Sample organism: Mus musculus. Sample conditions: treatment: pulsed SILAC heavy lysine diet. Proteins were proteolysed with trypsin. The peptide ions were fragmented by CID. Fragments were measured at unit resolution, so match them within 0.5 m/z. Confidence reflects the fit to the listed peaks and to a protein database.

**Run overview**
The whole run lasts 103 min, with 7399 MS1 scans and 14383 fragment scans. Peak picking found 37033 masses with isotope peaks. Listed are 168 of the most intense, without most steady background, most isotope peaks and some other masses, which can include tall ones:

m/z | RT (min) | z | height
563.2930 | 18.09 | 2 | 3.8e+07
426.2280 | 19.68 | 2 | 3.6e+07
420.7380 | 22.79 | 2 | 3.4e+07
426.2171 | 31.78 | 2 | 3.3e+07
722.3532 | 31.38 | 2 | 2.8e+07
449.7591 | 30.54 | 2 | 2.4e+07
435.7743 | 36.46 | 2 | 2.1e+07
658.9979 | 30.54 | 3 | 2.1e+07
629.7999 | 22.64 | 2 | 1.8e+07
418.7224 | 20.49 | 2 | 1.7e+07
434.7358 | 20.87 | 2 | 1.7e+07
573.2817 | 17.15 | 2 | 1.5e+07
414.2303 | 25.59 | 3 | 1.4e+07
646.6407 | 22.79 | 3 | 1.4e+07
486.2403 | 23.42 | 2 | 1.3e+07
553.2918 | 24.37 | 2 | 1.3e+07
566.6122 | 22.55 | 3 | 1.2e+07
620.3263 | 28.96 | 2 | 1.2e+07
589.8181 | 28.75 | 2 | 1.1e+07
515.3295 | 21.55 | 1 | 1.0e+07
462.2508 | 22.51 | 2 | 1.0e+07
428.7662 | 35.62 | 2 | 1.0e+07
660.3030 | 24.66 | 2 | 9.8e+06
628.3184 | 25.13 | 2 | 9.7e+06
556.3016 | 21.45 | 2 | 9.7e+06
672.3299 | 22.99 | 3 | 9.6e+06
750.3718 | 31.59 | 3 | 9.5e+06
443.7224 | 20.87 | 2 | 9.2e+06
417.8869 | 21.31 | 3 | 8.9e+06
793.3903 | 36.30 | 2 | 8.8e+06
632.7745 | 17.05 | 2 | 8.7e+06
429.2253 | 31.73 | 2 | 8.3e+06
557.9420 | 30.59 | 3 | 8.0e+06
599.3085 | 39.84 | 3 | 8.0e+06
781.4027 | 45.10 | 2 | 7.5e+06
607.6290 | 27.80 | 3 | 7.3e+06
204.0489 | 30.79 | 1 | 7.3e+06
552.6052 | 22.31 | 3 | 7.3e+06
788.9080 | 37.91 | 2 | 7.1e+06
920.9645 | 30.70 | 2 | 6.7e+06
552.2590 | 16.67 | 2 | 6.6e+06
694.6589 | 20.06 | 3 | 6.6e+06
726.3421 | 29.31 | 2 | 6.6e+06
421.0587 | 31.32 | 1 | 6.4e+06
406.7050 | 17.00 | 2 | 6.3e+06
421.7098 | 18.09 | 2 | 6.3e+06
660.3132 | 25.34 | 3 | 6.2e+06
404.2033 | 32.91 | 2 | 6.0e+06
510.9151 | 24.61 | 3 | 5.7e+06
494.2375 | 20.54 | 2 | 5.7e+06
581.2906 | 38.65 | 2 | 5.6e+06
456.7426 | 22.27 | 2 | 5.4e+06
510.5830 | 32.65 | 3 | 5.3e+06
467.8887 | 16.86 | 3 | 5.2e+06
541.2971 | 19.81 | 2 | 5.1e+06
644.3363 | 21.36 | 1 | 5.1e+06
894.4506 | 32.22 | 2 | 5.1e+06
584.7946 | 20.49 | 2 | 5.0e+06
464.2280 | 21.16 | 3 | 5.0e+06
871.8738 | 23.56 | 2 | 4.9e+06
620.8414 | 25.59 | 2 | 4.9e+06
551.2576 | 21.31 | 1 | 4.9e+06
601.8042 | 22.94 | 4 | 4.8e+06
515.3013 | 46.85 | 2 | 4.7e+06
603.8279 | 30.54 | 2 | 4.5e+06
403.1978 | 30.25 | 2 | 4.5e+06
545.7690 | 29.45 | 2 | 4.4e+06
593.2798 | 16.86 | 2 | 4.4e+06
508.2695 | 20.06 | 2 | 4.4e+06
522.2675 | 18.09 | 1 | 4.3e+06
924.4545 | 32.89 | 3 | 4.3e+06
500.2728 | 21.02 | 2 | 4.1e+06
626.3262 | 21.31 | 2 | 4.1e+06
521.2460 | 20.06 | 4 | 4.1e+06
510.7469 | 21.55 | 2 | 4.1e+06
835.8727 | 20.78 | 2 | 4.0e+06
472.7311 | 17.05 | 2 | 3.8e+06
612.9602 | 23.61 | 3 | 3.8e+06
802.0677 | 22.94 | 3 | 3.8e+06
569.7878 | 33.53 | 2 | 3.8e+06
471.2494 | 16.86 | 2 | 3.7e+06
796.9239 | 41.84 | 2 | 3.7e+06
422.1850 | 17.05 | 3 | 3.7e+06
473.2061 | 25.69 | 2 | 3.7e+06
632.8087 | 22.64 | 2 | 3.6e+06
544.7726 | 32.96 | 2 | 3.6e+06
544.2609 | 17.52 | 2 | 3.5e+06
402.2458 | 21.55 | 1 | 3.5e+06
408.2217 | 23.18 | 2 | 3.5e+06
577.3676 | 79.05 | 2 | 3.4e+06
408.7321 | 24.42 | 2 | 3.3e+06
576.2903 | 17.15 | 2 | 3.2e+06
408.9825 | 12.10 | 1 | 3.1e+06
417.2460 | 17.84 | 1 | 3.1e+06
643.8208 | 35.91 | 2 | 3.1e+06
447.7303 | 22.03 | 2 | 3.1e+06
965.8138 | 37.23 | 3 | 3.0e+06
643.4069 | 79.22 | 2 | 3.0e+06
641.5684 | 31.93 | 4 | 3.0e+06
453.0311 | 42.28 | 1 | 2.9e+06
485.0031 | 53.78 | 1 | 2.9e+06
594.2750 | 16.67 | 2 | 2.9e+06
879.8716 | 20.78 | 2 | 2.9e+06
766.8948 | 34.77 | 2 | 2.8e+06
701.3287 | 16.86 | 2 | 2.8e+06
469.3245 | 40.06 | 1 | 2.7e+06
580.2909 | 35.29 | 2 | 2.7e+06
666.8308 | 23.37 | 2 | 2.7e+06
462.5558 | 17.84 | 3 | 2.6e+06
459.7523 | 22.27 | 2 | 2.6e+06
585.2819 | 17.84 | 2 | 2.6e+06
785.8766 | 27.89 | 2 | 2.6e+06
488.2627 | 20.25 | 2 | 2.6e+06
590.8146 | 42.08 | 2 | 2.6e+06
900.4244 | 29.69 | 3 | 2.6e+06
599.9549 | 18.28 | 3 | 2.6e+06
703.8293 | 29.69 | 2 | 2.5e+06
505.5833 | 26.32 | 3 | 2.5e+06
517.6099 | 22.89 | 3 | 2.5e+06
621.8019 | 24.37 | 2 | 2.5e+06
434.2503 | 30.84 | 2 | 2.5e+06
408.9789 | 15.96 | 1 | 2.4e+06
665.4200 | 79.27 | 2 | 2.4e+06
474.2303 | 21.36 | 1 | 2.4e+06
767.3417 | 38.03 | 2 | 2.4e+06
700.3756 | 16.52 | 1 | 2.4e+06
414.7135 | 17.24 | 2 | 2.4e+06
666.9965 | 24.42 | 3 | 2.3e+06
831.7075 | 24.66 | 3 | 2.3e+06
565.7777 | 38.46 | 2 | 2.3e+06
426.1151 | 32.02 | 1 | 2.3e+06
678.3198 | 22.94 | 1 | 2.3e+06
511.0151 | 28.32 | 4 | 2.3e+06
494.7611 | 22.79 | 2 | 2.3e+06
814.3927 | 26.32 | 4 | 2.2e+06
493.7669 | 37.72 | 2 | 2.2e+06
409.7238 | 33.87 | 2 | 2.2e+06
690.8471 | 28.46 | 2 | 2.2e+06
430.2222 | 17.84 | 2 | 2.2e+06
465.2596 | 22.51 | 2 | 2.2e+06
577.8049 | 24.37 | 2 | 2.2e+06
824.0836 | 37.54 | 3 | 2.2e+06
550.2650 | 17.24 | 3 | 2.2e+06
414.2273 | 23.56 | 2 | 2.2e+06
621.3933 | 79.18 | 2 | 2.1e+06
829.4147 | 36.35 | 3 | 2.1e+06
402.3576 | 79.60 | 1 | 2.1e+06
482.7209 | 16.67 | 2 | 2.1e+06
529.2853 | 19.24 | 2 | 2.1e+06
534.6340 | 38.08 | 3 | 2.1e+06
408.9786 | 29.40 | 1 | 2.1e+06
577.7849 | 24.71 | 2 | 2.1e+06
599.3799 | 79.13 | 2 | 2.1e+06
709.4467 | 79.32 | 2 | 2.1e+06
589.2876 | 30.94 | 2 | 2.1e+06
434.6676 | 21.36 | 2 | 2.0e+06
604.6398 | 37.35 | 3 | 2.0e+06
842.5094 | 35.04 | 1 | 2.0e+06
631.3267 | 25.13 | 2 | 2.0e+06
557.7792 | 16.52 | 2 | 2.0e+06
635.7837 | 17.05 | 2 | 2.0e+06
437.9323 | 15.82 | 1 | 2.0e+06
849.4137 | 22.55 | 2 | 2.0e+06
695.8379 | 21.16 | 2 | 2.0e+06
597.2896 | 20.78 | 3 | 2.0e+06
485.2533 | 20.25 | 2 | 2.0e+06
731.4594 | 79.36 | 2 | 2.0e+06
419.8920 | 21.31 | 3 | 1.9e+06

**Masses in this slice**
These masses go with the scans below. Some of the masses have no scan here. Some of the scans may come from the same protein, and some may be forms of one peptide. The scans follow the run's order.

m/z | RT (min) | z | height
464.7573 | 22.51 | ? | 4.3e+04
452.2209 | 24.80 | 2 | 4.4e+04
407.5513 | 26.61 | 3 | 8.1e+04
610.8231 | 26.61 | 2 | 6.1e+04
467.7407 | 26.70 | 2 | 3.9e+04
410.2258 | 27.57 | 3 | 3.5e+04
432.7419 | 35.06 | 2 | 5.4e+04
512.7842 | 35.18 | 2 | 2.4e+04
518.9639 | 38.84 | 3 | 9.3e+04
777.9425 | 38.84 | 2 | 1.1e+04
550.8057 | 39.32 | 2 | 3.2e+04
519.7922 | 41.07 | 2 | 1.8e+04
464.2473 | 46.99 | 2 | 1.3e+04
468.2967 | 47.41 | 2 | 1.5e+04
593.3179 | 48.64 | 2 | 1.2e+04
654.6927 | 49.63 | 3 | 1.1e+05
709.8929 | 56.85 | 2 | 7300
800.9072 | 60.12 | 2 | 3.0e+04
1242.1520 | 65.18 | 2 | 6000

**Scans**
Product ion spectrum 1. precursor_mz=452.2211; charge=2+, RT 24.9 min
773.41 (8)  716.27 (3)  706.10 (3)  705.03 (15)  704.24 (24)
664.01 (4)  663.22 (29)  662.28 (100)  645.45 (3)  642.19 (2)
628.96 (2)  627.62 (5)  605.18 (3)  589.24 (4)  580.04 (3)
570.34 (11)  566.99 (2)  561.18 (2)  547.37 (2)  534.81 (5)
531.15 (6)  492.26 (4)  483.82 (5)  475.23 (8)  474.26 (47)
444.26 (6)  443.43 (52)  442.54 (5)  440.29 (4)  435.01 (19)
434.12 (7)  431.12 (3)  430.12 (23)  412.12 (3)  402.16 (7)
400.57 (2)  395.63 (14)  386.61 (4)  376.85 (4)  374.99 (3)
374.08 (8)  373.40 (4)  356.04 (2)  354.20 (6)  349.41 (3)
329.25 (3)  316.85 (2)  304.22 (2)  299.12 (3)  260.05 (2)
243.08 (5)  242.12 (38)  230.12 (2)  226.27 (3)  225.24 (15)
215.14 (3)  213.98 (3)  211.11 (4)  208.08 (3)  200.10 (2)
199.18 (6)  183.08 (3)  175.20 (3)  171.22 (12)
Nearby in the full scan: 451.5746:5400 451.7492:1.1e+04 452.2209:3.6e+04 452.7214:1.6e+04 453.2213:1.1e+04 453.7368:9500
Matches:
1. GLAGP[+15.9949]M[+15.9949]GP[+15.9949]R (very low)
2. LQSDSEPK (very low)
The fragments do not clearly separate these candidates.
Source protein: Collagen alpha-1(XVII) chain (Col17a1, Q07563), if the peptide is right
Explained peaks under the best match: 175.20 [y1], 492.26 [y4], 605.18 [y5], 662.28 [y6], 171.22 [b2], 242.12 [b3], 299.12 [b4], 412.12 [b5], 716.27 [y7-17], 443.43 [parent-18^2], 663.22 [y6 isotope]

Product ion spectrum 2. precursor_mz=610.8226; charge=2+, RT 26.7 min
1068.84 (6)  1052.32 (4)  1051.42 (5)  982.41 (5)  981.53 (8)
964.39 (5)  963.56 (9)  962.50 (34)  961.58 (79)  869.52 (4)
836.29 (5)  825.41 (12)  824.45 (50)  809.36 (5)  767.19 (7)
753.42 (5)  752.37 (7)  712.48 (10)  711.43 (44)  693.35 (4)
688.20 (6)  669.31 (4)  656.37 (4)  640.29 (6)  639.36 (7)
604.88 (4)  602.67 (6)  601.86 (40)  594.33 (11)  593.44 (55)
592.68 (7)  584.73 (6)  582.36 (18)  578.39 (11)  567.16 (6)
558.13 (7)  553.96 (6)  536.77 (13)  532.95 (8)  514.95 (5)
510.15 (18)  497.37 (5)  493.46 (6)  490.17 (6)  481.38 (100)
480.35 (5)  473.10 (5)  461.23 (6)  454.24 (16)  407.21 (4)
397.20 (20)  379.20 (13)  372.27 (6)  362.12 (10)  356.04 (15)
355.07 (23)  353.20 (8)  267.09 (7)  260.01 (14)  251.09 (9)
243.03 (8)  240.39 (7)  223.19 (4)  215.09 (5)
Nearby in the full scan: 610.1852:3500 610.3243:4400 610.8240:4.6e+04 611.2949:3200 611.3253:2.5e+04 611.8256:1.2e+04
Matches:
1. MQHLEQTLSK[+6.0201] (very high)
Source protein: Alpha-1-antitrypsin 1-3 (Serpina1c, Q00896) (or a close relative)
Explained peaks: 353.20 [y3], 454.24 [y4], 582.36 [y5], 711.43 [y6], 824.45 [y7], 961.58 [y8], 481.38 [y8^2], 260.01 [b2], 397.20 [b3], 510.15 [b4], 639.36 [b5], 981.53 [b8], 223.19 [y2-17], 693.35 [y6-18], 243.03 [b2-17], 379.20 [b3-18], 1051.42 [b9-17], 601.86 [parent-18^2], 712.48 [y6 isotope], 825.41 [y7 isotope], 962.50 [y8 isotope], 982.41 [b8 isotope]

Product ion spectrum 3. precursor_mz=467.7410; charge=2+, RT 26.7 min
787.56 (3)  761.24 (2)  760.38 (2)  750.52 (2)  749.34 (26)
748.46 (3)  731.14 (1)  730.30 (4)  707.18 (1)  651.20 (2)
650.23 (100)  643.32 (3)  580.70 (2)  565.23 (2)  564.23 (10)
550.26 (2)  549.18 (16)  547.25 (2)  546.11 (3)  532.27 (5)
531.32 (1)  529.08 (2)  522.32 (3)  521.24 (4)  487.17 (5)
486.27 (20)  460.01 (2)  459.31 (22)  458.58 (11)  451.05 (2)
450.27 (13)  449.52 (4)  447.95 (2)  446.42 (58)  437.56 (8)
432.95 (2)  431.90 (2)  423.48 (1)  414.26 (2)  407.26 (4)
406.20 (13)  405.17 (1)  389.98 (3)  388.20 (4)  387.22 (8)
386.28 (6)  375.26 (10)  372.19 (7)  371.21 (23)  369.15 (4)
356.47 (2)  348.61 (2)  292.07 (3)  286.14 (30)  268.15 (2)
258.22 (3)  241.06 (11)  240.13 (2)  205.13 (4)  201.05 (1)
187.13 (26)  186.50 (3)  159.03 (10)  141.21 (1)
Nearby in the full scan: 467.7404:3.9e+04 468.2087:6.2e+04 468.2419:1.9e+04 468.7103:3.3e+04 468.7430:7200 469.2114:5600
Matches:
1. FGSR[+0.9840]DPVR (high)
Source protein: Glycogen phosphorylase, muscle form (Pygm, Q9WUB3)
Explained peaks: 371.21 [y3], 486.27 [y4], 730.30 [y6], 205.13 [b2], 292.07 [b3], 564.23 [b5], 760.38 [b7], 187.13 [b2-18], 458.58 [parent-18^2], 372.19 [y3 isotope], 487.17 [y4 isotope], 565.23 [b5 isotope], 731.14 [y6 isotope]

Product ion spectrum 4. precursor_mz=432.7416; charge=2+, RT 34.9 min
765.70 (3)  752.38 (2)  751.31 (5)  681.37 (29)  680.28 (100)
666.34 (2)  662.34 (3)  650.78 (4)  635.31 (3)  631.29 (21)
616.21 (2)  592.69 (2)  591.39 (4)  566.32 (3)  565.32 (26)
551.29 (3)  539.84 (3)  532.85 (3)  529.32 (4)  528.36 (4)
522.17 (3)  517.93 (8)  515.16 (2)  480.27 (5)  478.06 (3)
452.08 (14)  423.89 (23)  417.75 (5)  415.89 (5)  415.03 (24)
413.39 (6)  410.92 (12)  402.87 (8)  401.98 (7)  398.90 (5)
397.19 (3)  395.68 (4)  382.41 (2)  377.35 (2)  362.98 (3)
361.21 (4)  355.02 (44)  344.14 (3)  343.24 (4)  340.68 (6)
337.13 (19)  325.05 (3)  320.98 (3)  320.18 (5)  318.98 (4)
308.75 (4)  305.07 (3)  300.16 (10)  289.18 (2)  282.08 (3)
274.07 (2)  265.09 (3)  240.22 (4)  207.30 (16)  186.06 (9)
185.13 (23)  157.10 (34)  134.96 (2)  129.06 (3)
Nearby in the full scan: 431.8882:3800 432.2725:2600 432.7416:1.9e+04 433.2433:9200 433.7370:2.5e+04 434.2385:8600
Matches:
1. ALDLDPSK[+6.0201] (very high)
Source protein: 3-ketoacyl-CoA thiolase, mitochondrial (Acaa2, Q8BWT1)
Explained peaks: 240.22 [y2], 337.13 [y3], 452.08 [y4], 565.32 [y5], 680.28 [y6], 185.13 [b2], 300.16 [b3], 528.36 [b5], 320.18 [y3-17], 662.34 [y6-18], 282.08 [b3-18], 157.10 [a2], 423.89 [parent-18^2], 566.32 [y5 isotope], 681.37 [y6 isotope]

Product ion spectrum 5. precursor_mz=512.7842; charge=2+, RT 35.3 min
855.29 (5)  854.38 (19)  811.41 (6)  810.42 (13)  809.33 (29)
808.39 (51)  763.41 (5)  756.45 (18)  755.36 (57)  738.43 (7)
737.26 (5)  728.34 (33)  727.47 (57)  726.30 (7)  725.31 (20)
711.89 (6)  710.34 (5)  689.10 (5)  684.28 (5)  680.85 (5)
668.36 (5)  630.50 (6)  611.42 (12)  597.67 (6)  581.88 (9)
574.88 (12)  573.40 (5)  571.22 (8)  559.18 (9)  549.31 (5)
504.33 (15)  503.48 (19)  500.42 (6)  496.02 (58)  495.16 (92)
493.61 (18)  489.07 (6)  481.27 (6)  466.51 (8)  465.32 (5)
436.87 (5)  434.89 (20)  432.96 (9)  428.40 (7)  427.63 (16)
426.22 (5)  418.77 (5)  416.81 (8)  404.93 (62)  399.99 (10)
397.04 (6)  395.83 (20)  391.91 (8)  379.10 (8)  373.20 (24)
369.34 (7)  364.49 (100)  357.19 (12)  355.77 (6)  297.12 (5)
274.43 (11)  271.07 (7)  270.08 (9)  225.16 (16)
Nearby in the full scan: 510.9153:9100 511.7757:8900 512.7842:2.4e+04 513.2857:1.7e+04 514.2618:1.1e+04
Matches:
1. GLVSSDELAK[+6.0201] (low)
Source protein: Spectrin alpha chain, non-erythrocytic 1 (Sptan1, P16546), if the peptide is right
Explained peaks: 668.36 [y6], 755.36 [y7], 427.63 [y8^2], 270.08 [b3], 357.19 [b4], 559.18 [b6], 737.26 [y7-18], 738.43 [y7-17], 426.22 [b5-18], 854.38 [y8 or b9-18], 756.45 [y7 isotope]

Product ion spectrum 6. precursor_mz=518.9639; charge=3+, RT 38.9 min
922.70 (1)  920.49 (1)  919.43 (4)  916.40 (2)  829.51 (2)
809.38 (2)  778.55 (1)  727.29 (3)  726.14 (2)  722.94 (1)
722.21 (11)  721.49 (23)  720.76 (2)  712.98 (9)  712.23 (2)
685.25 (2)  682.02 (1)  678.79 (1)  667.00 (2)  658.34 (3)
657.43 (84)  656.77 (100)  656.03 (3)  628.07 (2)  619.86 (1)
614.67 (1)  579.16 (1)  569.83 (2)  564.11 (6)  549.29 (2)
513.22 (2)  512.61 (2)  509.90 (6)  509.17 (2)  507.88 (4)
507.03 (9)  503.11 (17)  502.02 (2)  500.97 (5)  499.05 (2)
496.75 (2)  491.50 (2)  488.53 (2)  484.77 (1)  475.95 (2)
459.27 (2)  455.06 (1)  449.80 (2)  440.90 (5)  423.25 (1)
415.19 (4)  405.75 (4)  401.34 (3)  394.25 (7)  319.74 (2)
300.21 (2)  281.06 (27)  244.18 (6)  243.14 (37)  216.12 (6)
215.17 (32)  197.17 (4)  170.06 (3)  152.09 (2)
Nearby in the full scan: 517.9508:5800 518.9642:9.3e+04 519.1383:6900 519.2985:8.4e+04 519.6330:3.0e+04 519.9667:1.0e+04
Matches:
1. LEGELALADK[+6.0201]DVAAK[+6.0201] (very high)
Source protein: AHNAK nucleoprotein 2 (Ahnak2, A0A7N9VR94)
Explained peaks: 394.25 [y4], 509.17 [y5], 829.51 [y8], 415.19 [y8^2], 507.03 [y10^2], 564.11 [y11^2], 656.77 [y13^2], 721.49 [y14^2], 243.14 [b2], 215.17 [a2]

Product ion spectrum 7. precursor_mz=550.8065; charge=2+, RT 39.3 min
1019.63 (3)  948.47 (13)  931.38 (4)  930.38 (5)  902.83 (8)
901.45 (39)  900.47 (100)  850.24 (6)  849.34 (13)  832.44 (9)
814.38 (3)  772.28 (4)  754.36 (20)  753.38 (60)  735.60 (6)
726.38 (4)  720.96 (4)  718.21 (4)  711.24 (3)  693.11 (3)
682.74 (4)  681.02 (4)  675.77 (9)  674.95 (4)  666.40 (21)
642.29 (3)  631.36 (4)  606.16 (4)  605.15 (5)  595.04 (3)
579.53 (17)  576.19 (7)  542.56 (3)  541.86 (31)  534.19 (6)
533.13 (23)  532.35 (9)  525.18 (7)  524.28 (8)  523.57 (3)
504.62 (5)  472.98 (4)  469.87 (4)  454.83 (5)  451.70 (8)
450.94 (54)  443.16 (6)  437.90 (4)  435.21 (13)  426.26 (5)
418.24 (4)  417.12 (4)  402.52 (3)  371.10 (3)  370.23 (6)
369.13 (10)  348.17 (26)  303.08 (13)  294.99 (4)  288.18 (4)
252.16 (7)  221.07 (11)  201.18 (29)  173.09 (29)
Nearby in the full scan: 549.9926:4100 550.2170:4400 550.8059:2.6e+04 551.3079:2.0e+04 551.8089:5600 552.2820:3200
Matches:
1. SLFSSNGGVVK[+6.0201] (very high)
Source protein: Polypyrimidine tract-binding protein 1 (Ptbp1, P17225)
Explained peaks: 252.16 [y2], 579.53 [y6], 666.40 [y7], 753.38 [y8], 900.47 [y9], 450.94 [y9^2], 201.18 [b2], 348.17 [b3], 435.21 [b4], 849.34 [b9], 948.47 [b10], 417.12 [b4-18], 832.44 [b9-17], 930.38 [b10-18], 173.09 [a2], 541.86 [parent-18^2], 754.36 [y8 isotope], 850.24 [b9 isotope], 901.45 [y9 isotope]

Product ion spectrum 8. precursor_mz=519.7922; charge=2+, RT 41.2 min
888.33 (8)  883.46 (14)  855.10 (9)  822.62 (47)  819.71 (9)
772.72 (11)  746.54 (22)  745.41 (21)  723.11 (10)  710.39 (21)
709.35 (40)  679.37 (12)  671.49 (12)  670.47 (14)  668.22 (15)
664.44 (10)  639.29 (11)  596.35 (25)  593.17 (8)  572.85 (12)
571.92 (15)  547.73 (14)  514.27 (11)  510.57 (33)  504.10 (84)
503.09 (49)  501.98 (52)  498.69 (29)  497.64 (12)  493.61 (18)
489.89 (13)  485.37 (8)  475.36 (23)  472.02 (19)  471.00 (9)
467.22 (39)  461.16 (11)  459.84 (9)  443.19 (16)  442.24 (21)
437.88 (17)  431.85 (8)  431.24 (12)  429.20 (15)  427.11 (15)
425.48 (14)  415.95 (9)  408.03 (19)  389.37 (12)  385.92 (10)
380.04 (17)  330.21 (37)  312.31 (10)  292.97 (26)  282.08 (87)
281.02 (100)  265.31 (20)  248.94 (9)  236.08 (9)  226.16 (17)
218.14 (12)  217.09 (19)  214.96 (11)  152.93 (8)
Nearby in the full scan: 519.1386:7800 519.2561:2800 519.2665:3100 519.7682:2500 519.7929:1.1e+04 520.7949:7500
Matches:
1. SELLESLNK[+6.0201] (very high)
Source protein: Pregnancy zone protein (Pzp, Q61838)
Explained peaks: 152.93 [y1], 467.22 [y4], 596.35 [y5], 709.35 [y6], 822.62 [y7], 217.09 [b2], 330.21 [b3], 312.31 [b3-18], 510.57 [parent-18^2], 710.39 [y6 isotope]

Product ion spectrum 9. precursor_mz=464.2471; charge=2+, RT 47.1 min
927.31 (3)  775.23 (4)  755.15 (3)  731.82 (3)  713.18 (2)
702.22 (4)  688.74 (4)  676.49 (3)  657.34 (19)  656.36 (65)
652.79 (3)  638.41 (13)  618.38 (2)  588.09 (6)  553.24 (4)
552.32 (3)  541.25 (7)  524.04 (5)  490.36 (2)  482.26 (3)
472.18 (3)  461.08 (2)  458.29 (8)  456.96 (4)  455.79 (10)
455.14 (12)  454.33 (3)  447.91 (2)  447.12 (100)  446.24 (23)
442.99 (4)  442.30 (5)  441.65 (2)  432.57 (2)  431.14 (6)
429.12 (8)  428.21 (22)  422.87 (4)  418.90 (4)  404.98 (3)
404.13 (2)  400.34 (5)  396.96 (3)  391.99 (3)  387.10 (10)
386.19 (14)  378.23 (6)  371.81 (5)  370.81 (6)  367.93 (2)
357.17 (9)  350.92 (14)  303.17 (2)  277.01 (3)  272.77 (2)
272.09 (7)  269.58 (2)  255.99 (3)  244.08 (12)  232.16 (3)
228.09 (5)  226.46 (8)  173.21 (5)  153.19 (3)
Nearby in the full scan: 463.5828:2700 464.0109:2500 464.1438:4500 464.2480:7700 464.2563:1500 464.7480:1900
Matches:
1. DGVDLAGFK[+6.0201] (very high)
Source protein: Collagen alpha-1(XIV) chain (Col14a1, Q80X19)
Explained peaks: 153.19 [y1], 357.17 [y3], 428.21 [y4], 541.25 [y5], 656.36 [y6], 378.23 [y7^2], 272.09 [b3], 775.23 [b8], 638.41 [y6-18], 482.26 [b5-18], 553.24 [b6-18], 244.08 [a3], 472.18 [a5], 455.14 [parent-18^2], 429.12 [y4 isotope], 657.34 [y6 isotope]

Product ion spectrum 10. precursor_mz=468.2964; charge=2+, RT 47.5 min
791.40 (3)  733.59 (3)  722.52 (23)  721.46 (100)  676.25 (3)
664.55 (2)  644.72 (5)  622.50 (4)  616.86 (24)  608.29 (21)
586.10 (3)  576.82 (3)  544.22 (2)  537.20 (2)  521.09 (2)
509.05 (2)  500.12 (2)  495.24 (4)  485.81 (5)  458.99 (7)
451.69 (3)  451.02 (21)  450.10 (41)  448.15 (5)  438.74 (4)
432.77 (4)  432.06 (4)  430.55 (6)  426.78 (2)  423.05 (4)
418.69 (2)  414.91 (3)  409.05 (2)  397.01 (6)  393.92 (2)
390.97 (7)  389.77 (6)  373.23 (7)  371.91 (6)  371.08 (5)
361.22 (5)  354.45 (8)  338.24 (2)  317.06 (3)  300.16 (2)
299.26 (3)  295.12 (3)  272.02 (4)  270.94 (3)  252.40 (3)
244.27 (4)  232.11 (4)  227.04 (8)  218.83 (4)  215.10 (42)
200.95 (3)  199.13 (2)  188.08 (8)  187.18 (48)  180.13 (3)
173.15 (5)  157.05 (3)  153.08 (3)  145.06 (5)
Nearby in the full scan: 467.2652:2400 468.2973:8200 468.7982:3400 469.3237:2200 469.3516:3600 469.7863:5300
Matches:
1. TLINELVK[+6.0201] (moderate)
Source protein: Cytoplasmic dynein 1 heavy chain 1 (Dync1h1, Q9JHU4), if the peptide is right
Explained peaks: 153.08 [y1], 608.29 [y5], 721.46 [y6], 215.10 [b2], 187.18 [a2], 722.52 [y6 isotope]

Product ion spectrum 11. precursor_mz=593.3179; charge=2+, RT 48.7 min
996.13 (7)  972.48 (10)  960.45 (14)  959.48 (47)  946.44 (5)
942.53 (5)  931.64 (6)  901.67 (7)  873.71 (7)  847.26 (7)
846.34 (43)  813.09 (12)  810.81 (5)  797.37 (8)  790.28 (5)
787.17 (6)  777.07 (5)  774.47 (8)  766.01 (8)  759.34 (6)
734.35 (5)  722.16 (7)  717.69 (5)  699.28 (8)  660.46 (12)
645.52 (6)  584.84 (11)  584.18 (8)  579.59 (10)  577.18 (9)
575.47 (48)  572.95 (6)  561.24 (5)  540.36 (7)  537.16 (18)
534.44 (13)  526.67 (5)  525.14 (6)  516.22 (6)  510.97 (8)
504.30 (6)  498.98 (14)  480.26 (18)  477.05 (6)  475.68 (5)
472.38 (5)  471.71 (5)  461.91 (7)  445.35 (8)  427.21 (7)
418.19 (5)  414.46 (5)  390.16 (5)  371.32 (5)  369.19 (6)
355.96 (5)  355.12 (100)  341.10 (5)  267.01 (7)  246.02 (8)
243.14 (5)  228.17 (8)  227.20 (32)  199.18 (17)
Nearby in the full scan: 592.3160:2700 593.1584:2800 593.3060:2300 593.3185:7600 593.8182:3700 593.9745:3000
Matches:
1. LLLSDM[+15.9949]WASK[+6.0201] (high)
2. LLLSDMW[+15.9949]ASK[+6.0201] (very low)
The site of the modification is ambiguous.
Source protein: Plakophilin-1 (Pkp1, P97350)
Explained peaks under the best match: 759.34 [y6], 846.34 [y7], 959.48 [y8], 537.16 [y9^2], 227.20 [b2], 427.21 [b4], 946.44 [b8], 942.53 [y8-17], 199.18 [a2], 480.26 [y4-17 or y8^2], 847.26 [y7 isotope], 960.45 [y8 isotope]

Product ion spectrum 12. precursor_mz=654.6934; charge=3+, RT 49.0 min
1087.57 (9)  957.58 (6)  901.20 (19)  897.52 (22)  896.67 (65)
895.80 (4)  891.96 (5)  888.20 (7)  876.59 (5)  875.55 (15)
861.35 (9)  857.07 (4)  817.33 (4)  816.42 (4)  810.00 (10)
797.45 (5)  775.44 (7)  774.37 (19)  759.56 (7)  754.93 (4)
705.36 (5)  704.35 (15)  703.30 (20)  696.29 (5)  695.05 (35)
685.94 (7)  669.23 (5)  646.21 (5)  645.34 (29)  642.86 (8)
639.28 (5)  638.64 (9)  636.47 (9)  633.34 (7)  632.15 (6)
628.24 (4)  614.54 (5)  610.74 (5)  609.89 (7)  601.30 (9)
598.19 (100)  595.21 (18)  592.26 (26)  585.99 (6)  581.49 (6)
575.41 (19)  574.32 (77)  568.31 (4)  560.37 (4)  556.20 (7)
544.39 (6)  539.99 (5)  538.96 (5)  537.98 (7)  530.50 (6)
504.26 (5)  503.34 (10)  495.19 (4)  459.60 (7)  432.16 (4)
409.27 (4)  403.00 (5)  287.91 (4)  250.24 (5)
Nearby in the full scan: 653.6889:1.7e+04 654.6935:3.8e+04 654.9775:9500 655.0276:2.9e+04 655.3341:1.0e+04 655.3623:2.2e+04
Matches:
1. VAPEEHPTLLTEAPLNPK[+6.0201] (high)
Source protein: Actin, alpha skeletal muscle (Acta1, P68134) (or a close relative)
Explained peaks: 574.32 [y5], 645.34 [y6], 774.37 [y7], 875.55 [y8], 896.67 [y16^2], 598.19 [y16^3], 861.35 [b8], 1087.57 [b10], 544.39 [b10^2], 595.21 [b11^2], 695.05 [b13^2], 857.07 [b16^2], 575.41 [y5 isotope], 646.21 [y6 isotope], 775.44 [y7 isotope], 876.59 [y8 isotope]

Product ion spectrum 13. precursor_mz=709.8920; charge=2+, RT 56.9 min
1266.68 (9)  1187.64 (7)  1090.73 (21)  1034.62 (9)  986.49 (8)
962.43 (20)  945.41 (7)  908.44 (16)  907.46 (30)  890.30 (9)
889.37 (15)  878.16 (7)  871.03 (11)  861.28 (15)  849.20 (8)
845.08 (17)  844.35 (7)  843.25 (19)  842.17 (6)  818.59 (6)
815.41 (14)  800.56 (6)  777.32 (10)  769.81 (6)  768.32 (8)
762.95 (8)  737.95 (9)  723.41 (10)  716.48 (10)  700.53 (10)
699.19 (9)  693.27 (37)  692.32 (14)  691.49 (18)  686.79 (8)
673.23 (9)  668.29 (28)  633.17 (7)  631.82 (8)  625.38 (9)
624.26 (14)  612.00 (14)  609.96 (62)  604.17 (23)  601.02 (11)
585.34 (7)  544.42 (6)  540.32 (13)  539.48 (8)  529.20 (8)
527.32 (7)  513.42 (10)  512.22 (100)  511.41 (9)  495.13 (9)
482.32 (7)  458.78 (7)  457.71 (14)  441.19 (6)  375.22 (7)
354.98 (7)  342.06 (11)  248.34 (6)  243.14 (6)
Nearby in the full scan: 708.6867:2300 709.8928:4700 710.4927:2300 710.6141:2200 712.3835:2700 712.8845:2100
Matches:
1. TVQGAFFGVPVYK[+6.0201] (very high)
Source protein: Pregnancy zone protein (Pzp, Q61838)
Explained peaks: 512.22 [y4], 668.29 [y6], 815.41 [y7], 962.43 [y8], 1090.73 [y10], 609.96 [y11^2], 604.17 [b6], 907.46 [b9], 1266.68 [b12], 495.13 [y4-17], 945.41 [y8-17], 889.37 [b9-18], 986.49 [b10-18], 513.42 [y4 isotope], 890.30 [b9-18 isotope], 908.44 [b9 isotope]

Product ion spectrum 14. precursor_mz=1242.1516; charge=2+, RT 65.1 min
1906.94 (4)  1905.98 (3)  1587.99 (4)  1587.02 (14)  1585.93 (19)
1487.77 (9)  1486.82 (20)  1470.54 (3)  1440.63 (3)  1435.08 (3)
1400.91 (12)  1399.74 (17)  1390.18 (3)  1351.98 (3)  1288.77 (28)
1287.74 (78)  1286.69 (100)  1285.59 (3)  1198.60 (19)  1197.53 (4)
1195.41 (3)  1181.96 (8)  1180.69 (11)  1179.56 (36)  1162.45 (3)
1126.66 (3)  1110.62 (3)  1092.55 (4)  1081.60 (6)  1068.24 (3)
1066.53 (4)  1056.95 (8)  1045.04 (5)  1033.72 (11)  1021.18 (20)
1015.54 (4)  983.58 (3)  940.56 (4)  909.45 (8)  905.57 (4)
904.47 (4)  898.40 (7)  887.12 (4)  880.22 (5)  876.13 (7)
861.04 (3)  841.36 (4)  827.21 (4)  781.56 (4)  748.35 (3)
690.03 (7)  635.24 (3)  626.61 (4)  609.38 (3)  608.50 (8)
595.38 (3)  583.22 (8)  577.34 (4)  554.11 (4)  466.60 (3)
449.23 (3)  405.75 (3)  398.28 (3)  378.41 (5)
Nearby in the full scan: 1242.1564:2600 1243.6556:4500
Matches:
1. GEVSAPDLEVSLPGVEVDIQAPGAK[+6.0201] (very high)
Source protein: AHNAK nucleoprotein 2 (Ahnak2, A0A7N9VR94)
Explained peaks: 449.23 [y5], 577.34 [y6], 904.47 [y9], 1033.72 [y10], 595.38 [y12^2], 1286.69 [y13], 1399.74 [y14], 1486.82 [y15], 1585.93 [y16], 898.40 [b9], 1197.53 [b12], 1906.94 [b19], 1015.54 [y10-18], 1066.53 [b11-18], 1179.56 [b12-18], 1180.69 [b12-18 isotope], 1287.74 [y13 isotope], 1400.91 [y14 isotope], 1487.77 [y15 isotope], 1587.02 [y16 isotope]

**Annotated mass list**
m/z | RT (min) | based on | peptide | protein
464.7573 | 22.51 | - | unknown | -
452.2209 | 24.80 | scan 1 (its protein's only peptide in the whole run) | GLAGP[+15.9949]M[+15.9949]GP[+15.9949]R (only a guess) | Col17a1, if the peptide is right (rests on one peptide)
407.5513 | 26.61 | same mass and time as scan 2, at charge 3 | MQHLEQTLSK[+6.0201] | Serpina1c (or a close relative)
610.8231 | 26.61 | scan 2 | MQHLEQTLSK[+6.0201] | Serpina1c (or a close relative)
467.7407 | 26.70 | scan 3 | FGSR[+0.9840]DPVR | Pygm
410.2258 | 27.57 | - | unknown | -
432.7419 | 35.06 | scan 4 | ALDLDPSK[+6.0201] | Acaa2
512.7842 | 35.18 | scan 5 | GLVSSDELAK[+6.0201] (only a guess) | Sptan1, if the peptide is right
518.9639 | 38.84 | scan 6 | LEGELALADK[+6.0201]DVAAK[+6.0201] | Ahnak2
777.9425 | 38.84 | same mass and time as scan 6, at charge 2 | LEGELALADK[+6.0201]DVAAK[+6.0201] | Ahnak2
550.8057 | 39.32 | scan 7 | SLFSSNGGVVK[+6.0201] | Ptbp1
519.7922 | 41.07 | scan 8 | SELLESLNK[+6.0201] | Pzp
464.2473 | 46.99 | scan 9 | DGVDLAGFK[+6.0201] | Col14a1
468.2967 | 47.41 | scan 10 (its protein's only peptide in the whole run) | TLINELVK[+6.0201] (uncertain) | Dync1h1, if the peptide is right (rests on one peptide)
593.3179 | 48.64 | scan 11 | LLLSDM[+15.9949]WASK[+6.0201] (site uncertain) | Pkp1
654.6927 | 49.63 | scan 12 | VAPEEHPTLLTEAPLNPK[+6.0201] | Acta1 (or a close relative)
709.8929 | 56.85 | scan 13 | TVQGAFFGVPVYK[+6.0201] | Pzp
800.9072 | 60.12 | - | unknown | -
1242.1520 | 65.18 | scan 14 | GEVSAPDLEVSLPGVEVDIQAPGAK[+6.0201] | Ahnak2

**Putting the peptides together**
- Scans 6 and 14: 2 peptides of AHNAK nucleoprotein 2 (Ahnak2, A0A7N9VR94). These scans cover residues 624-663 of its 3501 residues.
- Scans 8 and 13: 2 peptides of Pregnancy zone protein (Pzp, Q61838). These scans cover residues 625-637 and 1176-1184 of its 1495 residues.